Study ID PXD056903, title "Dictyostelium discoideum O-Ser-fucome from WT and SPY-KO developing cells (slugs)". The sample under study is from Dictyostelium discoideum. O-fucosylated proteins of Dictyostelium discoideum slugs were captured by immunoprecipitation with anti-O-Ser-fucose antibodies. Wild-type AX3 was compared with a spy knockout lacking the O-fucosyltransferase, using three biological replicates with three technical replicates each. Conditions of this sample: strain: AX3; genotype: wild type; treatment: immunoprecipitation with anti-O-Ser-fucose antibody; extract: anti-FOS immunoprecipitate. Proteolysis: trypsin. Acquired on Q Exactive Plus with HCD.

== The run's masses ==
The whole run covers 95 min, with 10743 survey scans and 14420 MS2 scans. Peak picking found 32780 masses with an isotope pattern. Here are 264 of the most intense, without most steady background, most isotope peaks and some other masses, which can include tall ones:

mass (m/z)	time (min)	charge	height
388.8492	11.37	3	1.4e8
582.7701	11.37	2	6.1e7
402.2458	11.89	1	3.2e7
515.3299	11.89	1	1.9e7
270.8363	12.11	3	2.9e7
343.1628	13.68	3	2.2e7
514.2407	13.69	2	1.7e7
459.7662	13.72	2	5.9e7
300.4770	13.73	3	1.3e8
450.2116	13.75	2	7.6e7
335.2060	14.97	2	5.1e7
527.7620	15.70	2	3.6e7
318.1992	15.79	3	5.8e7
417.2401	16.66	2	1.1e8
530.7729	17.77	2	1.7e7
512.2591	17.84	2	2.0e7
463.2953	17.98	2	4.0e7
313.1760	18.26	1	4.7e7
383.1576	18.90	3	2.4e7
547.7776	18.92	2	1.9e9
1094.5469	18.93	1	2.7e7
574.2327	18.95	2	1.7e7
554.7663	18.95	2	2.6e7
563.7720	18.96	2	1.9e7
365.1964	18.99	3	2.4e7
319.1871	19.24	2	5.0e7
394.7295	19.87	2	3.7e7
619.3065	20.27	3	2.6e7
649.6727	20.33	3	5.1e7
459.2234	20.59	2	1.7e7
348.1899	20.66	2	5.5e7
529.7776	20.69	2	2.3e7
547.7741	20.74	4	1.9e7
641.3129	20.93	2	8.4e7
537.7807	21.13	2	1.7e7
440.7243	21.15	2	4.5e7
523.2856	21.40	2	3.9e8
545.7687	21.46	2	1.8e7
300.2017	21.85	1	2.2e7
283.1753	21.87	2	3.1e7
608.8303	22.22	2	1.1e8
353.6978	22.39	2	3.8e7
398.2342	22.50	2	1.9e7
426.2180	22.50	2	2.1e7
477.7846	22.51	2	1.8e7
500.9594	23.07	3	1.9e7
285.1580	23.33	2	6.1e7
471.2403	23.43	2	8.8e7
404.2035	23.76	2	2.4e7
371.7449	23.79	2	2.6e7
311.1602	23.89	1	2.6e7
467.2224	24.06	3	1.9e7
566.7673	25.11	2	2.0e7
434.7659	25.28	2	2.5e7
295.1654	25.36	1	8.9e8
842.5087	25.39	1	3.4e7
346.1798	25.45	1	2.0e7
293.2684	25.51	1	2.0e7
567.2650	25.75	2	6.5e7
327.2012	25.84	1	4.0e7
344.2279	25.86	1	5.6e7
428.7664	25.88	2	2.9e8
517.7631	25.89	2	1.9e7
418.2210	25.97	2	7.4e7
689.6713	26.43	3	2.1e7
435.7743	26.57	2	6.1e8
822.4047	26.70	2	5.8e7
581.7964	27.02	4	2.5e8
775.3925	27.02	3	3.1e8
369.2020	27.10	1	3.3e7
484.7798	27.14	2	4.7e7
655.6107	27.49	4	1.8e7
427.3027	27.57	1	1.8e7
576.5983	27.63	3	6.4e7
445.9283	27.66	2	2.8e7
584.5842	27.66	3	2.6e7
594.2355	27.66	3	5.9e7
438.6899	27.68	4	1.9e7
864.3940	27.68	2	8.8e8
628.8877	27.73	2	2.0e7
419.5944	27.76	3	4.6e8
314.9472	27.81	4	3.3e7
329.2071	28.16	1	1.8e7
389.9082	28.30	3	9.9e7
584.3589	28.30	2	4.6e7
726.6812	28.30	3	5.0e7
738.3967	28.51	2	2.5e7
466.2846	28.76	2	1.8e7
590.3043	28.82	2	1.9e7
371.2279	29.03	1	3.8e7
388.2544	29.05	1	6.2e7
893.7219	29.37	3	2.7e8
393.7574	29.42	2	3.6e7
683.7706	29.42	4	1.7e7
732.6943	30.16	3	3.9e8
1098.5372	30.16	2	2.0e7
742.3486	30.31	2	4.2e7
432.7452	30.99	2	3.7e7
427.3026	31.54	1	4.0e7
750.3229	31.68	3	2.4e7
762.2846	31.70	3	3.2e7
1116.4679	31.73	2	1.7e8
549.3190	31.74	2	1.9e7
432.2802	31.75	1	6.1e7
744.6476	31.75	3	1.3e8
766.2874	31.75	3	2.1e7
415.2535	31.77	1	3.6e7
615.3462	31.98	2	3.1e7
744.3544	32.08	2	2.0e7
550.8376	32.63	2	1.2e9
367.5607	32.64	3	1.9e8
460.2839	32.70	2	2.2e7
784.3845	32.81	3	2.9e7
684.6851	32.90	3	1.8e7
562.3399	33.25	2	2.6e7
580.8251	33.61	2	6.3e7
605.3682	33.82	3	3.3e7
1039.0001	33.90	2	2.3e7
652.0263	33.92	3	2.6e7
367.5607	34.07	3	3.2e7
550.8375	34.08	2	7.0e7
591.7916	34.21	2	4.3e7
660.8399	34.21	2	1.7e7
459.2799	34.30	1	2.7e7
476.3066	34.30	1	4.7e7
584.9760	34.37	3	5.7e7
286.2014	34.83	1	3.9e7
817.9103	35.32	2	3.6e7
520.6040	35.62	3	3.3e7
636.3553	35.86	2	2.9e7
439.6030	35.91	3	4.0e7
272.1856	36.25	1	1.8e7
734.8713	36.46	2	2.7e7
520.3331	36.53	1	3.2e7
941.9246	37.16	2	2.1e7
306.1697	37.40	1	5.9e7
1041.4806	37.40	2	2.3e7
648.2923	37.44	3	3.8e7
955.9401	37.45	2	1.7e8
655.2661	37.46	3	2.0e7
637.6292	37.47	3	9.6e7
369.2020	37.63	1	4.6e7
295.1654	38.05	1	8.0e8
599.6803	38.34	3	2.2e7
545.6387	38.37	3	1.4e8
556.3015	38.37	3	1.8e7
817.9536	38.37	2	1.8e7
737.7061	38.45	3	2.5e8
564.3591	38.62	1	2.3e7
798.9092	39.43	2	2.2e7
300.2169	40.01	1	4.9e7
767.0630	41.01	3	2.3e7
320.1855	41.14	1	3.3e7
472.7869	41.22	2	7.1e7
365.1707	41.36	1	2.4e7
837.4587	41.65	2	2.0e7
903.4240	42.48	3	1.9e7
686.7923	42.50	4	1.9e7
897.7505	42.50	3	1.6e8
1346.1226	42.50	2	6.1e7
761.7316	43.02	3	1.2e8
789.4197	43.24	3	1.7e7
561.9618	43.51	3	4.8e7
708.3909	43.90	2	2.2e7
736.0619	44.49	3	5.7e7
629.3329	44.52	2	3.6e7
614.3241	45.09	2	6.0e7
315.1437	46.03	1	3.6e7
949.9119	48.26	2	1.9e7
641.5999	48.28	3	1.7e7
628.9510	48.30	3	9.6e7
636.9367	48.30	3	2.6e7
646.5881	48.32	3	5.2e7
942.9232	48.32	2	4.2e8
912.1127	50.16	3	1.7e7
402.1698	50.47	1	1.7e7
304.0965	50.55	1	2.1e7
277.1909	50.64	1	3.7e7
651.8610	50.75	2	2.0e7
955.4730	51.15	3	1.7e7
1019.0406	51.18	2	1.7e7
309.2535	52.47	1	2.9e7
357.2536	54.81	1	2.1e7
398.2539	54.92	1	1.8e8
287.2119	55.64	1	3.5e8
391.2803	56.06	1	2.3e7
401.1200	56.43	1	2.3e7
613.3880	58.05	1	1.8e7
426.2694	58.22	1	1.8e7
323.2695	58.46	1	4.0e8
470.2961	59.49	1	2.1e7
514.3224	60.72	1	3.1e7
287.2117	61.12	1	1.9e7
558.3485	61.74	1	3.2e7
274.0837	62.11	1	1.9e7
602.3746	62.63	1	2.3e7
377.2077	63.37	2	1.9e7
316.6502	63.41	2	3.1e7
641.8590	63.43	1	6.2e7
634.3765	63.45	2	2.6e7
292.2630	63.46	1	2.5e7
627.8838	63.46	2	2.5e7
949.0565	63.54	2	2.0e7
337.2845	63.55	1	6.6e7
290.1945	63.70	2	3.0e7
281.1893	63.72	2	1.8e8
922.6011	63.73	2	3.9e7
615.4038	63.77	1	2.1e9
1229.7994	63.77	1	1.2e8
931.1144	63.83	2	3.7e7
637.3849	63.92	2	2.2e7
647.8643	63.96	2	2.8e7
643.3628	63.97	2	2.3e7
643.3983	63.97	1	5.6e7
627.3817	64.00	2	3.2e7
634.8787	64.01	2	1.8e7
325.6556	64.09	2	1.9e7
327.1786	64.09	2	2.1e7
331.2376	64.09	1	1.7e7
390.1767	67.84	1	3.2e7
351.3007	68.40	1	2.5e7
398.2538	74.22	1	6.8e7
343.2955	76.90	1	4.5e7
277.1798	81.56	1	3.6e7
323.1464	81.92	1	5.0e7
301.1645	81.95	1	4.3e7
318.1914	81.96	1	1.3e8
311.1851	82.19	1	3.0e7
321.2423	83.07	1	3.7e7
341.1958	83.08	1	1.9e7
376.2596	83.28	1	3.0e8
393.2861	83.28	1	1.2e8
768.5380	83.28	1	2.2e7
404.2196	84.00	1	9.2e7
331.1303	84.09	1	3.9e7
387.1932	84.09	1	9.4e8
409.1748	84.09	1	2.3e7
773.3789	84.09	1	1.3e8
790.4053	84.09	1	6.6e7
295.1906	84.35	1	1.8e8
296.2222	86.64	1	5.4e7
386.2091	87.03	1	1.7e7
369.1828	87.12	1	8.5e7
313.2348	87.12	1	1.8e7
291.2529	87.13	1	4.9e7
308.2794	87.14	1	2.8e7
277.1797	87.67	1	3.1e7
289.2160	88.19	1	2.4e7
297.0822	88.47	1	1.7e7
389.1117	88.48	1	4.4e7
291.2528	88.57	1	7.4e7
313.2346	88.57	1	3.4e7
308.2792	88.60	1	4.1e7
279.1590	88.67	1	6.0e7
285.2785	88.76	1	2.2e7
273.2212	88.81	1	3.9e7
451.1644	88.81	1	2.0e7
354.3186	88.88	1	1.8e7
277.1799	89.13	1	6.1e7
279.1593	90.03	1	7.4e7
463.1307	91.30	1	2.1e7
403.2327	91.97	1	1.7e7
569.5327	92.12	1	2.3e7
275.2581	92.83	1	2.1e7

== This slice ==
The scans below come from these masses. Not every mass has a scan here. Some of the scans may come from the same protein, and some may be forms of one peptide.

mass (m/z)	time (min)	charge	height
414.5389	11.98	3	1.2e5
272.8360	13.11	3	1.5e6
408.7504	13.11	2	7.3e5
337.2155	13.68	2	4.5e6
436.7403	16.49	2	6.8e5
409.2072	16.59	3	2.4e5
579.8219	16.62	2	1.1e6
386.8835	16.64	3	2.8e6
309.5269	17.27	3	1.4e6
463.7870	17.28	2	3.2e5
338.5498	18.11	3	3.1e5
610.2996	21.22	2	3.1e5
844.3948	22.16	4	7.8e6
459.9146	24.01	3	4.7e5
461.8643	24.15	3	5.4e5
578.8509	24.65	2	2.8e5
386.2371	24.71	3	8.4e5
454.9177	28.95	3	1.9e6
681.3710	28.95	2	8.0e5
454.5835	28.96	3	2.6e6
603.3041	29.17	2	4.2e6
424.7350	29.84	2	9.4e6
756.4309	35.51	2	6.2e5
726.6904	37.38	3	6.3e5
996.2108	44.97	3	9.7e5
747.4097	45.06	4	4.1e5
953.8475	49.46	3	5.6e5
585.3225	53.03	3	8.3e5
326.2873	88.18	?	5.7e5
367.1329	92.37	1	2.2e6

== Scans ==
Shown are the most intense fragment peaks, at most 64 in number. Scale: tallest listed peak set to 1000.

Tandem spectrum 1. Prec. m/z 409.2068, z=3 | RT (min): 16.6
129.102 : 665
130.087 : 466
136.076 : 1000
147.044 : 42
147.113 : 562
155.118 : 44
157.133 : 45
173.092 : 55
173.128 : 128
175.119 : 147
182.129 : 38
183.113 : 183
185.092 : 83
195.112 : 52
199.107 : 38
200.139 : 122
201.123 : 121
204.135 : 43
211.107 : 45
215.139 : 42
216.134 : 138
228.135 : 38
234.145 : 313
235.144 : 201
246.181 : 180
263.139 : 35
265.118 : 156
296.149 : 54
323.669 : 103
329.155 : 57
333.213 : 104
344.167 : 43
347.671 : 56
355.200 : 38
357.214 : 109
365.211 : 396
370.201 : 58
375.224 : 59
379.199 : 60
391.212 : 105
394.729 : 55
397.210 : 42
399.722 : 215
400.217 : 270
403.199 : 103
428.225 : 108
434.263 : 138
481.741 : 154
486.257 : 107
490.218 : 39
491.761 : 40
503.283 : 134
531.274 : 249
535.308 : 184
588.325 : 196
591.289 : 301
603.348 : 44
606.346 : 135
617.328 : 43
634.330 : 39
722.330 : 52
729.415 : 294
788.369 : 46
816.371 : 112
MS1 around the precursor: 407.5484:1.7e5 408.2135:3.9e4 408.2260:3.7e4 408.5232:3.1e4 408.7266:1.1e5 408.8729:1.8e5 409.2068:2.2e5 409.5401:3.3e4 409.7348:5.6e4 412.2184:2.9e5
Assignment: YVRGDMQEVK via the M+1 peak (confidence 0.99)
Protein: Large ribosomal subunit protein eL29 (rpl29, Q54TW3)
Assigned peaks: 147.11: y1; 246.18: y2; 375.22: y3; 503.28: y4; 634.33: y5; 481.74: y8^2+; 531.27: y9^2+; 263.14: b2; 591.29: b5; 296.15: b5^2+; 722.33: b6; 490.22: b8^2+; 129.10: y1-H2O; 130.09: y1-NH3; 357.21: y3-H2O; 486.26: y4-NH3; 788.37: y7-H2O; 235.14: a2; 403.20: p-NH3^3+; 329.16: int RGD; 428.23: int VRGD; 136.08: immonium Y

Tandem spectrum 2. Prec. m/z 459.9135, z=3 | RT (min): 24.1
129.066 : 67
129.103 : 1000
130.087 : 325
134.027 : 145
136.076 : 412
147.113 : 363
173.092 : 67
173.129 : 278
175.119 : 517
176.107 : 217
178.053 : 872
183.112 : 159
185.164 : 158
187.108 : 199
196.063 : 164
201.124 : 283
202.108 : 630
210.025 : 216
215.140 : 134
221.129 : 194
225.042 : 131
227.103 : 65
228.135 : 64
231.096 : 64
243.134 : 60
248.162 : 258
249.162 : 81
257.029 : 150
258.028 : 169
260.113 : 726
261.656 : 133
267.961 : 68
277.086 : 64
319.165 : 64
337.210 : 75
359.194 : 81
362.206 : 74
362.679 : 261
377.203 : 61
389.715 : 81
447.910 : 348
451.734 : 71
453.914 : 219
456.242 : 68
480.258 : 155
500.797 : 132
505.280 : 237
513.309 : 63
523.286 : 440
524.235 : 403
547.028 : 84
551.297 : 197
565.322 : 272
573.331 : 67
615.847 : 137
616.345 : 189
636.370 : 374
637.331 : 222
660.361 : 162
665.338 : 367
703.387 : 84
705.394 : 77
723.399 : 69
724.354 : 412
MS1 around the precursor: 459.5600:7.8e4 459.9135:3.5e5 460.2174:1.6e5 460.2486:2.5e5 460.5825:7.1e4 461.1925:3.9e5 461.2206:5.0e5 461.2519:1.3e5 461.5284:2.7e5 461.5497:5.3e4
Assignment: EVKPSLSLM[+15.9949]ETK (confidence 0.99)
Protein: Uncharacterized protein (DDB_G0274407, Q86KA1)
Assigned peaks: 147.11: y1; 248.16: y2; 377.20: y3; 524.24: y4; 637.33: y5; 319.17: y5^2+; 724.35: y6; 362.68: y6^2+; 129.10: y1-H2O; 130.09: y1-NH3; 359.19: y3-H2O; 660.36: y6-CH4SO; 615.85: y11-H2O^2+; 616.35: y11-NH3^2+; 523.29: b5-H2O; 636.37: b6-H2O; 723.40: b7-H2O; 362.21: b7-H2O^2+; 201.12: a2; 453.91: p-H2O^3+

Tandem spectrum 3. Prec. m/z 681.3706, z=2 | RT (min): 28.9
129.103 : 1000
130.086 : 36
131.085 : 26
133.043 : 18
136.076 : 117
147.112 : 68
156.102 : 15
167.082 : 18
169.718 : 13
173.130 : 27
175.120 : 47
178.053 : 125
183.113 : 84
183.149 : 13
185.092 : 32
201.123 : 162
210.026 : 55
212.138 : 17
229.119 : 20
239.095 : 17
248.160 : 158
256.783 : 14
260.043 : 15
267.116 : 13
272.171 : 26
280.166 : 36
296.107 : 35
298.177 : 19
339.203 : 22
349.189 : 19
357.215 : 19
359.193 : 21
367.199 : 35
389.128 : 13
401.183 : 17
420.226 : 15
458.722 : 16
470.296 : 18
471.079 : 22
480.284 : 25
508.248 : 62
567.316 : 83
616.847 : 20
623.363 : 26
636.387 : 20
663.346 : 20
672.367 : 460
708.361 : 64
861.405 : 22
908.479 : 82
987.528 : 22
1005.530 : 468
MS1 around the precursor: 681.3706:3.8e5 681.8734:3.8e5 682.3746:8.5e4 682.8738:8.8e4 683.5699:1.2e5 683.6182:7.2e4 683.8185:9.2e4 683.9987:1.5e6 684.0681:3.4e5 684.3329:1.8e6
Compared with scan 2, the neutral mass is about 15.99 Da lighter. Shared peaks include scan 2's y1 and y2. Moved by the same mass: scan 2's y4 to 508.25, y6 to 708.36.
Assignment: EVKPSLSLMETK (confidence 0.99)
Protein: Uncharacterized protein (DDB_G0274407, Q86KA1)
Assigned peaks: 147.11: y1; 248.16: y2; 508.25: y4; 708.36: y6; 908.48: y8; 1005.53: y9; 567.32: y10^2+; 616.85: y11^2+; 229.12: b2; 357.22: b3; 129.10: y1-H2O; 130.09: y1-NH3; 359.19: y3-H2O; 987.53: y9-H2O; 339.20: b3-H2O; 201.12: a2; 672.37: p-H2O^2+; 167.08: int PS-H2O; 185.09: int PS; 280.17: int PSL-H2O; 298.18: int PSL

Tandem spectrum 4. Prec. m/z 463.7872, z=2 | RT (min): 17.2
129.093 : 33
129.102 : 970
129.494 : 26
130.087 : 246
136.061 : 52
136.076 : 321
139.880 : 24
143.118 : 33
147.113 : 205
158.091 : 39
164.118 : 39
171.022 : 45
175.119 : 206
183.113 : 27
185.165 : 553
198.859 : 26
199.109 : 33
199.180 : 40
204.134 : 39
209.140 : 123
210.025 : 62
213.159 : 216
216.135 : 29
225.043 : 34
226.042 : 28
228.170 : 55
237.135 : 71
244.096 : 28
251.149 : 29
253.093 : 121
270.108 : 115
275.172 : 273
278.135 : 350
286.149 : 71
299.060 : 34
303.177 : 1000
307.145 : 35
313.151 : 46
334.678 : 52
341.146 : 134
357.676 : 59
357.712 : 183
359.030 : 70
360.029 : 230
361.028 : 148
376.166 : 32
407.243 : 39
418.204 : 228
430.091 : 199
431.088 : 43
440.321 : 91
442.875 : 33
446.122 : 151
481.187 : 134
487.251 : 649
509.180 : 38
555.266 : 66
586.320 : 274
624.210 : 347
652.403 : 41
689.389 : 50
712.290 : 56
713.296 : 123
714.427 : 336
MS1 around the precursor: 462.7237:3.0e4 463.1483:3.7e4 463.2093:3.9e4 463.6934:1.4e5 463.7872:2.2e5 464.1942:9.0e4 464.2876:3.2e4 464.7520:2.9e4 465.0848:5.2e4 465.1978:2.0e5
Assignment: LVKVPDGAK (confidence 0.90)
Protein: Uncharacterized protein (DDB_G0274407, Q86KA1)
Assigned peaks: 147.11: y1; 275.17: y3; 487.25: y5; 586.32: y6; 357.71: y7^2+; 407.24: y8^2+; 213.16: b2; 440.32: b4; 652.40: b6; 129.10: y1-H2O; 130.09: y1-NH3; 185.17: a2; 270.11: int PDG; 341.15: int PDGA

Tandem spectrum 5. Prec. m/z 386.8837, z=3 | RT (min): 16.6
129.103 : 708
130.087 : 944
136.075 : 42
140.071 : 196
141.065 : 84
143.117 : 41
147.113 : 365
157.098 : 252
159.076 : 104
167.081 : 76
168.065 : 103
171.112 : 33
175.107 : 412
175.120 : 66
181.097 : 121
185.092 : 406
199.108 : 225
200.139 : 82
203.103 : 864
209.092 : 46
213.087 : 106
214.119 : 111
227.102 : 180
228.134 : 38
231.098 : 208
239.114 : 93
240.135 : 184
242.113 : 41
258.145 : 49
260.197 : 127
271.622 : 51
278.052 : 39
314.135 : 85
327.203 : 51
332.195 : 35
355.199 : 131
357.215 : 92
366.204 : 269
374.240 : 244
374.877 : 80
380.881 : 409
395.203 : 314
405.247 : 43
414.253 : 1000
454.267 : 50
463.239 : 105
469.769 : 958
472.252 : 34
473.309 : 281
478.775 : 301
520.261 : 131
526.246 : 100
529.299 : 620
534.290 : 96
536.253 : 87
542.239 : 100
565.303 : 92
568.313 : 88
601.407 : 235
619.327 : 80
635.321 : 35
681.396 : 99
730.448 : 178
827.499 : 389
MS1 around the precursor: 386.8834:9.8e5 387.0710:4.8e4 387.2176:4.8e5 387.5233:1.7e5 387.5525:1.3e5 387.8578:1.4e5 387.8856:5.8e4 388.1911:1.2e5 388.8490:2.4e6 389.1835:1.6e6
Assignment: TTEPEKVNLK (confidence 0.99)
Protein: Uncharacterized protein (DDB_G0274407, Q86KA1)
Assigned peaks: 147.11: y1; 260.20: y2; 374.24: y3; 473.31: y4; 601.41: y5; 730.45: y6; 827.50: y7; 414.25: y7^2+; 478.78: y8^2+; 529.30: y9^2+; 203.10: b2; 129.10: y1-H2O; 130.09: y1-NH3; 357.22: y3-NH3; 405.25: y7-H2O^2+; 469.77: y8-H2O^2+; 185.09: b2-H2O; 314.14: b3-H2O; 175.11: a2; 380.88: p-H2O^3+; 199.11: int EP-CO; 200.14: int NL-CO; 209.09: int EP-H2O; 213.09: int TE-H2O; 214.12: int VN; 227.10: int EP; 228.13: int NL; 231.10: int TE; 240.14: int EK-H2O; 258.15: int EK; 327.20: int VNL; 355.20: int PEK; 454.27: int PEKV; 568.31: int PEKVN; 681.40: int PEKVNL

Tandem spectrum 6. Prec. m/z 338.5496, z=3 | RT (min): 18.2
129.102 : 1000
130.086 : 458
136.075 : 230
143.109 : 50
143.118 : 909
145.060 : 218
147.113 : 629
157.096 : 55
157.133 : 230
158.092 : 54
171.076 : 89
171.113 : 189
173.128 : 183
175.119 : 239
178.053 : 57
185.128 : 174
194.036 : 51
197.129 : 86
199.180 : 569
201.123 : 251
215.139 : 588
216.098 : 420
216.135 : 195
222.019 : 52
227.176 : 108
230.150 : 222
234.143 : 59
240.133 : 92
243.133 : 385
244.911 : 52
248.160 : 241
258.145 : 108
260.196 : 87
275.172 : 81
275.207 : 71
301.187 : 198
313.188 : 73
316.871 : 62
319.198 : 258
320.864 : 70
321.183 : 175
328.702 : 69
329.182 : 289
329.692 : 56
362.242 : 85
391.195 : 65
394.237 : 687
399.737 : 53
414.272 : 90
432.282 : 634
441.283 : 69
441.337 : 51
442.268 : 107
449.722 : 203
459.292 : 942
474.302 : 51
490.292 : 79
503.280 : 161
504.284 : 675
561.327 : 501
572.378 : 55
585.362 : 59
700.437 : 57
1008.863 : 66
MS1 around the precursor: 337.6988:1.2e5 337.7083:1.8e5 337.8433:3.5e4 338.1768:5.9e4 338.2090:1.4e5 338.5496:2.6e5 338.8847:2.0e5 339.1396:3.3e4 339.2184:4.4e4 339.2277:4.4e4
Assignment: IISGAIPSKK (confidence 0.99)
Protein: Protein pkiA (pkiA, Q23921)
Assigned peaks: 147.11: y1; 275.21: y2; 362.24: y3; 459.29: y4; 230.15: y4^2+; 572.38: y5; 700.44: y7; 394.24: y8^2+; 227.18: b2; 442.27: b5; 129.10: y1-H2O; 130.09: y1-NH3; 441.28: y4-H2O; 199.18: a2; 414.27: a5; 216.10: int SGA; 240.13: int ISG-H2O; 258.15: int ISG; 313.19: int PSK; 329.18: int ISGA

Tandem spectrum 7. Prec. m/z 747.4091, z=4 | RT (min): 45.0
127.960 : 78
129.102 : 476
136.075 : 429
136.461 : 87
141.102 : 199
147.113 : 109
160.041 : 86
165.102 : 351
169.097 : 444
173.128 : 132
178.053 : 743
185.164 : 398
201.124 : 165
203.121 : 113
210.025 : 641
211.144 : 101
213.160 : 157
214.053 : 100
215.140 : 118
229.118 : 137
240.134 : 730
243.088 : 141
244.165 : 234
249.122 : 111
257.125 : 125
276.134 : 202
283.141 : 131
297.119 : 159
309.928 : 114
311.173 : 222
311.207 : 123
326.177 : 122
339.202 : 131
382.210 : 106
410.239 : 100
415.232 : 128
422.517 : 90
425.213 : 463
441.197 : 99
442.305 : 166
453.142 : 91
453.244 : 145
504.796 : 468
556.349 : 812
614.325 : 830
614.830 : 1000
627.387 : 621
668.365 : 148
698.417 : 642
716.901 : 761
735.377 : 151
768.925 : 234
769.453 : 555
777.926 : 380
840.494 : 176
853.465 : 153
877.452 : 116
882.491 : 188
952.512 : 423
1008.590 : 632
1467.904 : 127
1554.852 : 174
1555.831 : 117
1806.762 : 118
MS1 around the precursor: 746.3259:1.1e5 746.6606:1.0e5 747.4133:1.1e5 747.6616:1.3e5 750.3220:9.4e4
Assignment: KLSIPDIDLSSLGSGAPAGGAAPAAAAAPAAVAK (confidence 0.90)
Protein: Uncharacterized protein (DDB_G0274407, Q86KA1)
Assigned peaks: 147.11: y1; 556.35: y6; 627.39: y7; 698.42: y8; 769.45: y9; 840.49: y10; 1008.59: y12; 504.80: y12^2+; 668.37: y17^2+; 716.90: y18^2+; 442.31: b4; 882.49: b8; 1554.85: b16; 777.93: b16^2+; 129.10: y1-H2O; 201.12: y2-NH3; 311.21: b3-H2O; 768.93: b16-H2O^2+; 853.47: b18-NH3^2+; 240.13: int APA; 257.13: int AGGA; 283.14: int PAGG; 311.17: int AAPA; 339.20: int PAAV; 382.21: int PAAAA; 410.24: int PAAVA; 425.21: int PAGGAA; 441.20: int PDID; 453.24: int PAAAAA

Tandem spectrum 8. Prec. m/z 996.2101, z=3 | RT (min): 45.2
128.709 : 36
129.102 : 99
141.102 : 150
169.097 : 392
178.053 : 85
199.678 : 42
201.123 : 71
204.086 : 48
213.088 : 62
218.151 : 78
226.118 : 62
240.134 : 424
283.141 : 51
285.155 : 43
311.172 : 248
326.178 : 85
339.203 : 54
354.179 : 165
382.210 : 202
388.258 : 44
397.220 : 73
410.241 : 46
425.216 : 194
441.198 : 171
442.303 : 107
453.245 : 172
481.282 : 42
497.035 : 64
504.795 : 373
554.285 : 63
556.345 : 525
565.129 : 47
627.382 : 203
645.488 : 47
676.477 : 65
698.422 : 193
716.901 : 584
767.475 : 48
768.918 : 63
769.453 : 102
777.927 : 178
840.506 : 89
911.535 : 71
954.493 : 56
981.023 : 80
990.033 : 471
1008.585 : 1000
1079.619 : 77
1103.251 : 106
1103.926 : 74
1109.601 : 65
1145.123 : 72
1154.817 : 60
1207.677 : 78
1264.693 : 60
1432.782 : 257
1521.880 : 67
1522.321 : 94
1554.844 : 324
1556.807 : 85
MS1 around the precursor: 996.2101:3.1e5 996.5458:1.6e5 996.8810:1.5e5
The same neutral mass as scan 7, at another charge and at about the same time. Recurring here: scan 7's y6, y7, y8, y9, y10, y12, y12^2+ and y18^2+.
Assignment: KLSIPDIDLSSLGSGAPAGGAAPAAAAAPAAVAK (confidence 0.90)
Protein: Uncharacterized protein (DDB_G0274407, Q86KA1)
Assigned peaks: 218.15: y2; 388.26: y4; 556.35: y6; 627.38: y7; 698.42: y8; 769.45: y9; 840.51: y10; 911.54: y11; 1008.59: y12; 504.80: y12^2+; 1079.62: y13; 1207.68: y15; 1264.69: y16; 1432.78: y18; 716.90: y18^2+; 442.30: b4; 767.48: b7; 1554.84: b16; 777.93: b16^2+; 954.49: b21^2+; 990.03: b22^2+; 1109.60: b25^2+; 1145.12: b26^2+; 129.10: y1-H2O; 201.12: y2-NH3; 768.92: b16-H2O^2+; 981.02: b22-H2O^2+; 141.10: int AP-CO; 169.10: int AP; 213.09: int PD; 226.12: int GAP; 240.13: int APA; 283.14: int PAGG; 285.16: int AAAA; 311.17: int AAPA; 339.20: int PAAV; 354.18: int PAGGA; 382.21: int PAAAA; 410.24: int PAAVA; 425.22: int PAGGAA; 441.20: int PDID; 453.25: int PAAAAA; 554.29: int PDIDL

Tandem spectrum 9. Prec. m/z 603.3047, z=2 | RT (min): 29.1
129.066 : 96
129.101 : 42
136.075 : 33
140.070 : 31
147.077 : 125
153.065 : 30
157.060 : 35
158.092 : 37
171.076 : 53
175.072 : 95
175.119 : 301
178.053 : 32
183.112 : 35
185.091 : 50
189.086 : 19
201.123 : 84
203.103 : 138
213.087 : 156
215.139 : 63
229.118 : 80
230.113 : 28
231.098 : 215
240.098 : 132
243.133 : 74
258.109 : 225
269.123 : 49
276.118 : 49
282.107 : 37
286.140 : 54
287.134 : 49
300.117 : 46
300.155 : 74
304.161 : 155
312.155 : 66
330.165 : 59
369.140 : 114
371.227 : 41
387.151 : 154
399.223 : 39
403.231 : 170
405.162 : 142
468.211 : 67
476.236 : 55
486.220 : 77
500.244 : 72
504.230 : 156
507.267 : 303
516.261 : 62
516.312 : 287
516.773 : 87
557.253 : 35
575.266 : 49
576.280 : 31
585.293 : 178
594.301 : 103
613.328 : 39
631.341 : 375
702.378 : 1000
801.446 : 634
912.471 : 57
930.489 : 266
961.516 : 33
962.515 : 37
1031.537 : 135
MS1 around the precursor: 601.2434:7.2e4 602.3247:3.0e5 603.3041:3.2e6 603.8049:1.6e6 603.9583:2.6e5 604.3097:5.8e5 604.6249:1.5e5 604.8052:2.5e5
Assignment: SSTEVADLVER (confidence 0.99)
Protein: Uncharacterized protein (DDB_G0274407, Q86KA1)
Assigned peaks: 175.12: y1; 304.16: y2; 403.23: y3; 516.31: y4; 631.34: y5; 702.38: y6; 801.45: y7; 930.49: y8; 1031.54: y9; 175.07: b2; 276.12: b3; 405.16: b4; 504.23: b5; 575.27: b6; 158.09: y1-NH3; 287.13: y2-NH3; 613.33: y5-H2O; 912.47: y8-H2O; 507.27: y9-H2O^2+; 157.06: b2-H2O; 258.11: b3-H2O; 387.15: b4-H2O; 486.22: b5-H2O; 557.25: b6-H2O; 147.08: a2; 476.24: a5; 594.30: p-H2O^2+; 171.08: int ST-H2O; 189.09: int ST; 201.12: int EV-CO; 203.10: int TE-CO; 213.09: int TE-H2O; 229.12: int EV; 231.10: int TE; 286.14: int VAD; 300.16: int EVA; 312.16: int TEV-H2O; 330.17: int TEV; 399.22: int VADL

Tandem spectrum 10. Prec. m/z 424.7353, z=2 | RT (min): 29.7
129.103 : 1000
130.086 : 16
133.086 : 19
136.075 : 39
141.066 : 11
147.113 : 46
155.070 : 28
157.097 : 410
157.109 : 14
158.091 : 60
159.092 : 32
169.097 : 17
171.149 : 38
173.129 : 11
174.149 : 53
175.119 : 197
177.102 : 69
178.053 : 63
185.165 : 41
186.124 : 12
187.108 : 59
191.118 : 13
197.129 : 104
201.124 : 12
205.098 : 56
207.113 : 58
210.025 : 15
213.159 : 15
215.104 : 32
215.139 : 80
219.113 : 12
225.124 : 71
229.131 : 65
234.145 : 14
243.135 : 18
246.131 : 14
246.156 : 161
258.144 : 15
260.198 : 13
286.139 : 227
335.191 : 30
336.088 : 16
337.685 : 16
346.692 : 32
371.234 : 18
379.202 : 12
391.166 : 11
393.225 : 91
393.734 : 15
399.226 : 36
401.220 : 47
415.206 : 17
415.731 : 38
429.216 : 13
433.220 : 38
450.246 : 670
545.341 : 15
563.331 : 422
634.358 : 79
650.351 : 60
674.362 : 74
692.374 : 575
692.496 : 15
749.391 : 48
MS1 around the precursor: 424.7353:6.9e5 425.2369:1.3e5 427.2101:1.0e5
Assignment: GVELGFAR (confidence 0.99)
Protein: Large ribosomal subunit protein eL29 (rpl29, Q54TW3)
Assigned peaks: 175.12: y1; 246.16: y2; 393.23: y3; 450.25: y4; 563.33: y5; 692.37: y6; 346.69: y6^2+; 157.10: b2; 286.14: b3; 399.23: b4; 157.11: y1-H2O; 158.09: y1-NH3; 229.13: y2-NH3; 433.22: y4-NH3; 337.69: y6-H2O^2+; 129.10: a2; 258.14: a3; 415.73: p-H2O^2+; 177.10: int GF-CO; 191.12: int FA-CO; 205.10: int GF; 215.14: int EL-CO; 219.11: int FA; 225.12: int EL-H2O; 243.14: int EL

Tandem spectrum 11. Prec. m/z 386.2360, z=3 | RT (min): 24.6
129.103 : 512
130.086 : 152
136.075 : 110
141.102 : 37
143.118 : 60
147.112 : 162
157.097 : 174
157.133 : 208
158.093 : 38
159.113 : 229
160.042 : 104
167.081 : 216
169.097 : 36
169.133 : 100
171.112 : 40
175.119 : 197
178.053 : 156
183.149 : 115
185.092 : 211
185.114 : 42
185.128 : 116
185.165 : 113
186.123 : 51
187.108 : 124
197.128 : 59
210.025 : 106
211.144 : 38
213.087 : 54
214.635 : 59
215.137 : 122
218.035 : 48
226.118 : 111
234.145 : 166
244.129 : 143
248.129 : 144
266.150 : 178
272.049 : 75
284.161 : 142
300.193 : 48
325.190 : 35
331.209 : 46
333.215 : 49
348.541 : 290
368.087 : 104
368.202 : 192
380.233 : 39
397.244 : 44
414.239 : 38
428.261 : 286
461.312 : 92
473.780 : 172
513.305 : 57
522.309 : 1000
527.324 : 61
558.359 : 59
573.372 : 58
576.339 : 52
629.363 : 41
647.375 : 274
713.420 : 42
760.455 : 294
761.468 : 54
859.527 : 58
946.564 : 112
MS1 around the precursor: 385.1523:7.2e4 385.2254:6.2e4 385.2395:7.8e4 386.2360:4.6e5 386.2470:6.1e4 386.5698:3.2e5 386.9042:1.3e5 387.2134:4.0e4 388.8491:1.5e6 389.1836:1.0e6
Assignment: IPSVIADKVSK (confidence 0.99)
Protein: Uncharacterized protein (DDB_G0274407, Q86KA1)
Assigned peaks: 147.11: y1; 234.15: y2; 333.22: y3; 461.31: y4; 576.34: y5; 647.38: y6; 760.46: y7; 859.53: y8; 946.56: y9; 473.78: y9^2+; 522.31: y10^2+; 348.54: y10^3+; 211.14: b2; 397.24: b4; 129.10: y1-H2O; 130.09: y1-NH3; 629.36: y6-H2O; 513.31: y10-H2O^2+; 183.15: a2; 380.23: p-H2O^3+; 266.15: int PSV-H2O; 284.16: int PSV; 300.19: int SVI

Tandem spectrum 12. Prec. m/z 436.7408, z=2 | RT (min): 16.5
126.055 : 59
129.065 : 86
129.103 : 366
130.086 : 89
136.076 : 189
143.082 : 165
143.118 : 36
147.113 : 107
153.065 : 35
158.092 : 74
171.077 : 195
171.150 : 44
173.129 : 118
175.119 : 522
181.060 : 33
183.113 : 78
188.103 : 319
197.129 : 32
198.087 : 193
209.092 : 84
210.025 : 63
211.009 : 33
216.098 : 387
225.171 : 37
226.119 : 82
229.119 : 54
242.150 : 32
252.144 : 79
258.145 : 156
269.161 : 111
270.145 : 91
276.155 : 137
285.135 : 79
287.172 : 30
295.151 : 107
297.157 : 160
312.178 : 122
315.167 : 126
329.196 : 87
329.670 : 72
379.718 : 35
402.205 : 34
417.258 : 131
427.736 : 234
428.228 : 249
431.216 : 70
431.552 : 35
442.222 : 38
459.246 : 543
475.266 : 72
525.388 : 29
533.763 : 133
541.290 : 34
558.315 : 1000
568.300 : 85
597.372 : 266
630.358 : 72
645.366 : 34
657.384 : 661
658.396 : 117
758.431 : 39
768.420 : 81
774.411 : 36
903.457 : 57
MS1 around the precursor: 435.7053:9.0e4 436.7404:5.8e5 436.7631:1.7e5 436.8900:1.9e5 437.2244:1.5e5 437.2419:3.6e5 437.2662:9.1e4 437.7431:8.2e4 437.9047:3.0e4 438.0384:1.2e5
Assignment: NTVVFHR (confidence 0.99)
Protein: Large ribosomal subunit protein eL15 (rpl15-1, Q86K01)
Assigned peaks: 175.12: y1; 312.18: y2; 459.25: y3; 558.32: y4; 657.38: y5; 329.20: y5^2+; 758.43: y6; 379.72: y6^2+; 216.10: b2; 315.17: b3; 158.09: y1-NH3; 295.15: y2-NH3; 442.22: y3-NH3; 541.29: y4-NH3; 198.09: b2-H2O; 297.16: b3-H2O; 188.10: a2; 287.17: a3; 427.74: p-H2O^2+; 428.23: p-NH3^2+; 285.14: int FH

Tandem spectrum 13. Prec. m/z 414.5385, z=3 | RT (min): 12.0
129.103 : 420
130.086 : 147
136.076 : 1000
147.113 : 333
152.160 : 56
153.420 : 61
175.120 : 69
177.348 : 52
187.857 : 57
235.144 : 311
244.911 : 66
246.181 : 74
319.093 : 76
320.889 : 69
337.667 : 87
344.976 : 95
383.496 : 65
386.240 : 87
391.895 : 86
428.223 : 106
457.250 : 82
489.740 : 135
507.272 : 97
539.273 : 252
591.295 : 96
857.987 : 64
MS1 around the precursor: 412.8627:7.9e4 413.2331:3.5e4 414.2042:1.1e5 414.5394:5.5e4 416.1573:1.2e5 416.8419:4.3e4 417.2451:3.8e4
Assignment: YVRGDM[+15.9949]QEVK via the M+1 peak (confidence 0.99)
Protein: Large ribosomal subunit protein eL29 (rpl29, Q54TW3)
Assigned peaks: 147.11: y1; 246.18: y2; 489.74: y8^2+; 539.27: y9^2+; 591.30: b5; 129.10: y1-H2O; 130.09: y1-NH3; 507.27: y9-CH4SO^2+; 235.14: a2; 428.22: int VRGD; 136.08: immonium Y

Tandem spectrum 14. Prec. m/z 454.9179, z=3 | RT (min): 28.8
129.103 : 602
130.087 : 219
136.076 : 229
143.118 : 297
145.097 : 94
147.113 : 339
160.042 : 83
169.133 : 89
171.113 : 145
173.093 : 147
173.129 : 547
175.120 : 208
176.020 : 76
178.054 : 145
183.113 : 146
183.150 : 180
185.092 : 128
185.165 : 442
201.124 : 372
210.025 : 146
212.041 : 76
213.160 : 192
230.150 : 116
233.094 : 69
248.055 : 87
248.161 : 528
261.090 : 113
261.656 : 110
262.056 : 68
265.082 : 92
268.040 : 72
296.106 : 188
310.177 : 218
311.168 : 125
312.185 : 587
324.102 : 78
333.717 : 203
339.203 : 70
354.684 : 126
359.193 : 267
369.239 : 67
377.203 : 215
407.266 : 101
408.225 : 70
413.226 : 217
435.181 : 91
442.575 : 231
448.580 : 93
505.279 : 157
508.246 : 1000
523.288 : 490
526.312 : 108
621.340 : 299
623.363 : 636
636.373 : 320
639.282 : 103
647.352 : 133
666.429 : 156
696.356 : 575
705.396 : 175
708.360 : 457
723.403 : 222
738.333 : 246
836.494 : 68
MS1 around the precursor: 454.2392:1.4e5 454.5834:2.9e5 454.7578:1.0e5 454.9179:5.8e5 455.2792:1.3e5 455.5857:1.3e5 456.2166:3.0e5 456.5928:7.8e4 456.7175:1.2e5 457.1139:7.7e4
Assignment: EVKPSLSLMETK via the M+1 peak (confidence 0.99)
Protein: Uncharacterized protein (DDB_G0274407, Q86KA1)
Assigned peaks: 147.11: y1; 248.16: y2; 377.20: y3; 508.25: y4; 311.17: y5^2+; 708.36: y6; 354.68: y6^2+; 129.10: y1-H2O; 130.09: y1-NH3; 230.15: y2-H2O; 359.19: y3-H2O; 339.20: b3-H2O; 523.29: b5-H2O; 636.37: b6-H2O; 723.40: b7-H2O; 836.49: b8-H2O; 201.12: a2; 448.58: p-H2O^3+

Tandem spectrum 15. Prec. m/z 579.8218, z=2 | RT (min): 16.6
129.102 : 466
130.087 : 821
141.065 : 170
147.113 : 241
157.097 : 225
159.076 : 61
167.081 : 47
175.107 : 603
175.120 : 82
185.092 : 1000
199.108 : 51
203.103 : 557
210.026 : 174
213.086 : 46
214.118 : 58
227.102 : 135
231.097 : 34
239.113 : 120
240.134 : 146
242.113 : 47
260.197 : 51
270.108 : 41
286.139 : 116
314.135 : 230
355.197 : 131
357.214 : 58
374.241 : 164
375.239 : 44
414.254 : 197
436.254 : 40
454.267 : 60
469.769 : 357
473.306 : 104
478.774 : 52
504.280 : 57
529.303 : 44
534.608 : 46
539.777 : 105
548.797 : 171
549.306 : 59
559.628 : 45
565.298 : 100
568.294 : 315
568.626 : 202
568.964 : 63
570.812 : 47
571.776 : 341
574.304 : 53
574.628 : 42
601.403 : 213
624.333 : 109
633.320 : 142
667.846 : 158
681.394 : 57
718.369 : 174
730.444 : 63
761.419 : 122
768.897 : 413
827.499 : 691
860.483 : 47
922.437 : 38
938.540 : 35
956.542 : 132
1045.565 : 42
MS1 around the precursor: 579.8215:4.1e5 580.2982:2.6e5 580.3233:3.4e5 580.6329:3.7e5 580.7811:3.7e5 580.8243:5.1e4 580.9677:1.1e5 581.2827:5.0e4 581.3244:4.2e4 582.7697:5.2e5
Same neutral mass as scan 5, in a different charge state and at about the same time. Recurring here: that scan's y3, y4, y5, y6, y7, y7^2+, y8^2+ and y9^2+.
Assignment: TTEPEKVNLK (confidence 0.99)
Protein: Uncharacterized protein (DDB_G0274407, Q86KA1)
Assigned peaks: 147.11: y1; 260.20: y2; 374.24: y3; 473.31: y4; 601.40: y5; 730.44: y6; 827.50: y7; 414.25: y7^2+; 956.54: y8; 478.77: y8^2+; 529.30: y9^2+; 203.10: b2; 129.10: y1-H2O; 130.09: y1-NH3; 357.21: y3-NH3; 469.77: y8-H2O^2+; 185.09: b2-H2O; 314.14: b3-H2O; 175.11: a2; 570.81: p-H2O^2+; 199.11: int EP-CO; 213.09: int TE-H2O; 214.12: int VN; 227.10: int EP; 231.10: int TE; 355.20: int PEK; 454.27: int PEKV; 681.39: int PEKVNL

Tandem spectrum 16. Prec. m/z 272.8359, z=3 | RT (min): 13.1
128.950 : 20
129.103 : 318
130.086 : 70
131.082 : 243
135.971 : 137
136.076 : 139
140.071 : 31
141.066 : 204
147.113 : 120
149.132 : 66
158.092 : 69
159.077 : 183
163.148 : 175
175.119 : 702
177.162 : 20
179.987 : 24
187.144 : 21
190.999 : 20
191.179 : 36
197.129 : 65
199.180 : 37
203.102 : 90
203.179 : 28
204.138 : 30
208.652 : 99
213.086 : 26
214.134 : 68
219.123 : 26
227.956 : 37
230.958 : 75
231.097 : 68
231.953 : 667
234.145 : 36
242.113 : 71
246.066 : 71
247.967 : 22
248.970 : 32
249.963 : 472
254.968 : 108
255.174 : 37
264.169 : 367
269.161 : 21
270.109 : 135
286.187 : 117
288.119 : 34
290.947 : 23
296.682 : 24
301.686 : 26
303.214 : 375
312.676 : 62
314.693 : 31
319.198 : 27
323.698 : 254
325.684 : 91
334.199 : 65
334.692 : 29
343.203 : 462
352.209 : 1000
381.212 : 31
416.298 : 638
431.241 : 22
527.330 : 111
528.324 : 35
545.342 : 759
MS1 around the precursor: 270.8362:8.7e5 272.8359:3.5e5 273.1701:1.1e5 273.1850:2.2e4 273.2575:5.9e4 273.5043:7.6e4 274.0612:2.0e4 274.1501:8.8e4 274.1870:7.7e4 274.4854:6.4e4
Assignment: IGTEIKR (confidence 0.99)
Protein: Large ribosomal subunit protein eL29 (rpl29, Q54TW3)
Assigned peaks: 175.12: y1; 303.21: y2; 416.30: y3; 208.65: y3^2+; 545.34: y4; 323.70: y5^2+; 352.21: y6^2+; 158.09: y1-NH3; 286.19: y2-NH3; 527.33: y4-H2O; 264.17: y4-H2O^2+; 314.69: y5-H2O^2+; 343.20: y6-H2O^2+; 131.08: int GT-CO; 141.07: int GT-H2O; 159.08: int GT; 203.10: int TE-CO; 213.09: int TE-H2O; 231.10: int TE; 270.11: int GTE-H2O; 288.12: int GTE

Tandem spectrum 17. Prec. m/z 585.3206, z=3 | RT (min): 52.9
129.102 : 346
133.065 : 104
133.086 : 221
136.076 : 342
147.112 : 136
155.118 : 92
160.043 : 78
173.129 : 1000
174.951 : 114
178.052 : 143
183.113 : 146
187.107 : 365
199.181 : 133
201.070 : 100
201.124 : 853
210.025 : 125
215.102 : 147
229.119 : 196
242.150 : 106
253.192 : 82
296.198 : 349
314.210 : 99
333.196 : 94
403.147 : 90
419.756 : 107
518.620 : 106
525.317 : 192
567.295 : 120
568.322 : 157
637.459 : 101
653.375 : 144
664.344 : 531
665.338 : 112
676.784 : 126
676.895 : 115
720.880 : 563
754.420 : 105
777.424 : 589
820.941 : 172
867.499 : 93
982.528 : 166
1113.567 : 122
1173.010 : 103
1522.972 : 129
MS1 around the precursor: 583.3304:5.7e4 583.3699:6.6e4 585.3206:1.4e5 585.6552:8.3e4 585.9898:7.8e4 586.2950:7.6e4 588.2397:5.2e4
Assignment: LSILDVMDLTQHLQK (confidence 0.99)
Protein: Uncharacterized protein (DDB_G0274407, Q86KA1)
Assigned peaks: 147.11: y1; 525.32: y4; 653.38: y5; 754.42: y6; 867.50: y7; 982.53: y8; 1113.57: y9; 664.34: y11^2+; 720.88: y12^2+; 777.42: y13^2+; 518.62: y13^3+; 820.94: y14^2+; 201.12: b2; 314.21: b3; 129.10: y1-H2O; 183.11: b2-H2O; 296.20: b3-H2O; 173.13: a2; 187.11: int DV-CO; 215.10: int DV; 229.12: int LD; 242.15: int LQ

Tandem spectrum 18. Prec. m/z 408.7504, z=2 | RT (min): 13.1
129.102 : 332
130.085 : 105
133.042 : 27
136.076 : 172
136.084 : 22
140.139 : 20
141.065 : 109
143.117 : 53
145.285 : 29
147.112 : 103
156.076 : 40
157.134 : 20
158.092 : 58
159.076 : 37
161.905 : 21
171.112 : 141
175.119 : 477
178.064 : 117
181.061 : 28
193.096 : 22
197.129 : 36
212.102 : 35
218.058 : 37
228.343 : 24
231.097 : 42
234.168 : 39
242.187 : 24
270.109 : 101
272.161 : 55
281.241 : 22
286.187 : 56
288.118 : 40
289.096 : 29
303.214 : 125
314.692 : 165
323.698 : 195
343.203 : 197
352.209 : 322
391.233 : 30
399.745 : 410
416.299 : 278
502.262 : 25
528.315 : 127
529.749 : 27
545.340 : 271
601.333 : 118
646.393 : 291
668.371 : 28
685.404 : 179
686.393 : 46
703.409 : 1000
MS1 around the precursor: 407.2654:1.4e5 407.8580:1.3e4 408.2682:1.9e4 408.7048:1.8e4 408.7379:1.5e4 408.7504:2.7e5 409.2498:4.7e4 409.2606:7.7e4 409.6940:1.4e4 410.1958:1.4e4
The same neutral mass as scan 16, at another charge and at about the same time. The peaks in common include scan 16's y1, y2, y3, y4, y5^2+ and y6^2+.
Assignment: IGTEIKR (confidence 0.99)
Protein: Large ribosomal subunit protein eL29 (rpl29, Q54TW3)
Assigned peaks: 175.12: y1; 303.21: y2; 416.30: y3; 545.34: y4; 646.39: y5; 323.70: y5^2+; 703.41: y6; 352.21: y6^2+; 171.11: b2; 272.16: b3; 158.09: y1-NH3; 286.19: y2-NH3; 528.32: y4-NH3; 314.69: y5-H2O^2+; 685.40: y6-H2O; 343.20: y6-H2O^2+; 143.12: a2; 399.75: p-H2O^2+; 141.07: int GT-H2O; 159.08: int GT; 231.10: int TE; 242.19: int IK; 270.11: int GTE-H2O; 288.12: int GTE

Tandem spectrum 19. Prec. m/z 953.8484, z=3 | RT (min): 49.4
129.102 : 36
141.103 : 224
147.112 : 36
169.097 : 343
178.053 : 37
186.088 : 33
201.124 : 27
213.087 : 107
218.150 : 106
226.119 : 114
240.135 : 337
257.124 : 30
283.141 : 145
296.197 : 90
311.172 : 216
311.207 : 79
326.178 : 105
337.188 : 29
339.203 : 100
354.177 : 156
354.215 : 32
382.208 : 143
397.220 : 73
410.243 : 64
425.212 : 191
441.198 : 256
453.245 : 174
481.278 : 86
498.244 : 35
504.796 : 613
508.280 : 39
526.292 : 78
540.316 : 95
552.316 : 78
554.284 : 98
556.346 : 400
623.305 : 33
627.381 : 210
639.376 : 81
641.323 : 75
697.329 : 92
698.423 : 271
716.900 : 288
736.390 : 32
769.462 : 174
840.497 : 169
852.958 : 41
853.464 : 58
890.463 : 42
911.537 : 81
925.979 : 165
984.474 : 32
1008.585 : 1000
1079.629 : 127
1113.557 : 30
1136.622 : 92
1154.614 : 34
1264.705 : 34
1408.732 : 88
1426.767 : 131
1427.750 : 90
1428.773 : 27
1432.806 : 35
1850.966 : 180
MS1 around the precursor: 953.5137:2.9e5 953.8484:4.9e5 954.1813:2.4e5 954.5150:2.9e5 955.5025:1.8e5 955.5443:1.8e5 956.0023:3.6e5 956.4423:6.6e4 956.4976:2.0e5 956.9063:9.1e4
Assignment: LSIPDIDLSSLGSGAPAGGAAPAAAAAPAAVAK via the M+1 peak (confidence 0.99)
Protein: Uncharacterized protein (DDB_G0274407, Q86KA1)
Assigned peaks: 147.11: y1; 218.15: y2; 556.35: y6; 627.38: y7; 698.42: y8; 769.46: y9; 840.50: y10; 911.54: y11; 1008.59: y12; 504.80: y12^2+; 1079.63: y13; 540.32: y13^2+; 1264.71: y16; 1432.81: y18; 716.90: y18^2+; 852.96: y22^2+; 201.12: b2; 526.29: b5; 639.38: b6; 1154.61: b11; 1426.77: b15; 1850.97: b21; 129.10: y1-H2O; 296.20: b3-H2O; 508.28: b5-H2O; 736.39: b7-H2O; 1136.62: b11-H2O; 1408.73: b15-H2O; 141.10: int AP-CO; 169.10: int AP; 186.09: int AGG; 213.09: int PD; 226.12: int GAP; 240.14: int APA; 257.12: int AGGA; 283.14: int PAGG; 311.17: int AAPA; 339.20: int PAAV; 354.18: int PAGGA; 382.21: int PAAAA; 410.24: int PAAVA; 441.20: int PDID; 453.25: int PAAAAA; 554.28: int PDIDL; 853.46: y22^2+ isotope

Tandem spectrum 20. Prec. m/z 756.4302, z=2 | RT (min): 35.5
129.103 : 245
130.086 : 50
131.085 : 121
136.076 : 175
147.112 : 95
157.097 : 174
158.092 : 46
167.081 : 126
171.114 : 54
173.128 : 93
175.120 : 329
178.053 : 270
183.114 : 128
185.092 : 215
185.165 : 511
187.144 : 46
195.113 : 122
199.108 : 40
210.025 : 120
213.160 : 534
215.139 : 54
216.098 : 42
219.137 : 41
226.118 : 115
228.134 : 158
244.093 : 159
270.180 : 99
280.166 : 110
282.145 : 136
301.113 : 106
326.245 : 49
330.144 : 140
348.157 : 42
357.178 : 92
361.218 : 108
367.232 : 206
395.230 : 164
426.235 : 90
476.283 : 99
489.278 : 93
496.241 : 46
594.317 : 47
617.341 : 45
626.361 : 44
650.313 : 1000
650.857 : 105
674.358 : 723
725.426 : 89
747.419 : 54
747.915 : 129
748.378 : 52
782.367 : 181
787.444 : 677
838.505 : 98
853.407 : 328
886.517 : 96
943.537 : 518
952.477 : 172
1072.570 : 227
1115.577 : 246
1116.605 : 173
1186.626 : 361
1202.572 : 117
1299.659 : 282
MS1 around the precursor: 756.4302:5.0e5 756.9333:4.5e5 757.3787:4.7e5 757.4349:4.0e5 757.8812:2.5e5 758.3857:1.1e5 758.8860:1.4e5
Assignment: LVINEGVLGQQSVR (confidence 0.99)
Protein: Protein pkiA (pkiA, Q23921)
Assigned peaks: 175.12: y1; 361.22: y3; 489.28: y4; 617.34: y5; 674.36: y6; 787.44: y7; 886.52: y8; 943.54: y9; 1072.57: y10; 1186.63: y11; 213.16: b2; 326.25: b3; 626.36: b6; 725.43: b7; 838.51: b8; 158.09: y1-NH3; 185.17: a2; 747.42: p-H2O^2+; 747.92: p-NH3^2+; 129.10: int GV-CO; 157.10: int GV; 171.11: int LG; 216.10: int QS; 228.13: int IN; 244.09: int NE; 270.18: int GVL; 301.11: int NEG; 357.18: int INE
Likely co-fragmented peptide: ITPSYVAFTETER, charge 2, m/z 757.38; its peaks: 215.14: b2; 782.37: y6; 853.41: y7; 952.48: y8; 1202.57: y10

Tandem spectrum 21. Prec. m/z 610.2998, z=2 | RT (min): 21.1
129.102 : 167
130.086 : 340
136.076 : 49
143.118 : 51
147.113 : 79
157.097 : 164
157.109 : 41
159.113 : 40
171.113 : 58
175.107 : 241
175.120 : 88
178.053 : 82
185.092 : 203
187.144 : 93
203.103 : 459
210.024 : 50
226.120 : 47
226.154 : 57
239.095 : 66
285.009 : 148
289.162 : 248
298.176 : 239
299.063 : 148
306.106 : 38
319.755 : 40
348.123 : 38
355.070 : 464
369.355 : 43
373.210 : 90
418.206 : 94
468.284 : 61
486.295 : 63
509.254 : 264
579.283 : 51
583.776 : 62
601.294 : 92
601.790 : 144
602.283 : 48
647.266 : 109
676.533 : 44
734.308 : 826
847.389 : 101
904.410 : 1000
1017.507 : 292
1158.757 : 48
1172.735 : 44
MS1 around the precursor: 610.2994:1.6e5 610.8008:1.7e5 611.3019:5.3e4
Assignment: TTIGISNDENR (confidence 0.99)
Protein: RapA guanosine triphosphatase-activating protein B (rapgapB, Q54SS8)
Assigned peaks: 175.12: y1; 289.16: y2; 418.21: y3; 647.27: y5; 734.31: y6; 847.39: y7; 904.41: y8; 1017.51: y9; 509.25: y9^2+; 203.10: b2; 373.21: b4; 486.30: b5; 157.11: y1-H2O; 185.09: b2-H2O; 298.18: b3-H2O; 468.28: b5-H2O; 175.11: a2; 601.29: p-H2O^2+; 601.79: p-NH3^2+; 143.12: int IG-CO; 171.11: int IG

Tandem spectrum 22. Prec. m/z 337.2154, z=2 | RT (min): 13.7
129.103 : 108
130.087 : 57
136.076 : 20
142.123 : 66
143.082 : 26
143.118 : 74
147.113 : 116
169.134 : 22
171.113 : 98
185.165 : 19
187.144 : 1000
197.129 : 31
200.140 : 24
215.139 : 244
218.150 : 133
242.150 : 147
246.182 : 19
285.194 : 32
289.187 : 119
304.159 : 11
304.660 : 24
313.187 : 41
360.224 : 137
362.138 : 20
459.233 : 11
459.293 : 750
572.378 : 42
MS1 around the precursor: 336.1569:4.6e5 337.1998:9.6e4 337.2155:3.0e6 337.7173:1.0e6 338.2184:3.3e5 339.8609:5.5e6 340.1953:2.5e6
Assignment: TIVAAAK (confidence 0.99)
Protein: Large ribosomal subunit protein eL29 (rpl29, Q54TW3)
Assigned peaks: 147.11: y1; 218.15: y2; 289.19: y3; 360.22: y4; 459.29: y5; 572.38: y6; 215.14: b2; 129.10: y1-H2O; 130.09: y1-NH3; 200.14: y2-H2O; 197.13: b2-H2O; 187.14: a2; 143.08: int AA; 143.12: int VA-CO; 171.11: int VA; 242.15: int VAA; 313.19: int VAAA

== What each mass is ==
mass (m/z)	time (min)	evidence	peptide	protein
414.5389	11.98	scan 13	YVRGDM[+15.9949]QEVK via the M+1 peak	rpl29
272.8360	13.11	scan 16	IGTEIKR	rpl29
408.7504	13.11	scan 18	IGTEIKR	rpl29
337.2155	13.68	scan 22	TIVAAAK	rpl29
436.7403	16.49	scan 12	NTVVFHR	rpl15-1
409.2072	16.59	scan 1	YVRGDMQEVK via the M+1 peak	rpl29
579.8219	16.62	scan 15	TTEPEKVNLK	Uncharacterized protein (Q86KA1)
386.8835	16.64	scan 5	TTEPEKVNLK	Uncharacterized protein (Q86KA1)
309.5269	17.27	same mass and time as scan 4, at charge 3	LVKVPDGAK	Uncharacterized protein (Q86KA1)
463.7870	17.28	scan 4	LVKVPDGAK	Uncharacterized protein (Q86KA1)
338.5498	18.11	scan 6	IISGAIPSKK	pkiA
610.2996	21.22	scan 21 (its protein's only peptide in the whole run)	TTIGISNDENR	rapgapB (rests on one peptide)
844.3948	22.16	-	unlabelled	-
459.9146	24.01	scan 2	EVKPSLSLM[+15.9949]ETK	Uncharacterized protein (Q86KA1)
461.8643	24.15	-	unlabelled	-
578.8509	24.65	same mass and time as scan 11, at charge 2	IPSVIADKVSK	Uncharacterized protein (Q86KA1)
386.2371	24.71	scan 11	IPSVIADKVSK	Uncharacterized protein (Q86KA1)
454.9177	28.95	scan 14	EVKPSLSLMETK via the M+1 peak	Uncharacterized protein (Q86KA1)
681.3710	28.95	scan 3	EVKPSLSLMETK	Uncharacterized protein (Q86KA1)
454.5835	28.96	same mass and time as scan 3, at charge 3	EVKPSLSLMETK	Uncharacterized protein (Q86KA1)
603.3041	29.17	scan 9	SSTEVADLVER	Uncharacterized protein (Q86KA1)
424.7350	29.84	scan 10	GVELGFAR	rpl29
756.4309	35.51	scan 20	LVINEGVLGQQSVR	pkiA
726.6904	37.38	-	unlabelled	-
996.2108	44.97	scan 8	KLSIPDIDLSSLGSGAPAGGAAPAAAAAPAAVAK	Uncharacterized protein (Q86KA1)
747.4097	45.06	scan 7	KLSIPDIDLSSLGSGAPAGGAAPAAAAAPAAVAK	Uncharacterized protein (Q86KA1)
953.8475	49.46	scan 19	LSIPDIDLSSLGSGAPAGGAAPAAAAAPAAVAK via the M+1 peak	Uncharacterized protein (Q86KA1)
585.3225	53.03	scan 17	LSILDVMDLTQHLQK	Uncharacterized protein (Q86KA1)
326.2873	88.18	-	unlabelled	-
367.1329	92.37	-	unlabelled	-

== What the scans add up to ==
- Scans 1, 10, 13, 16, 18 and 22: 4 peptides of Large ribosomal subunit protein eL29 (rpl29, Q54TW3). These scans cover residues 34-41, 48-64 and 75-81 of its 93 residues.
- Scans 2, 3, 4, 5, 7, 8, 9, 11, 14, 15, 17 and 19: 8 peptides of Uncharacterized protein (DDB_G0274407, Q86KA1). These scans cover residues 31-40, 49-59, 63-111, 118-126, 135-146 and 152-162 of its 182 residues.
- Scans 6 and 20: 2 peptides of Protein pkiA (pkiA, Q23921). These scans cover residues 20-29 and 97-110 of its 127 residues.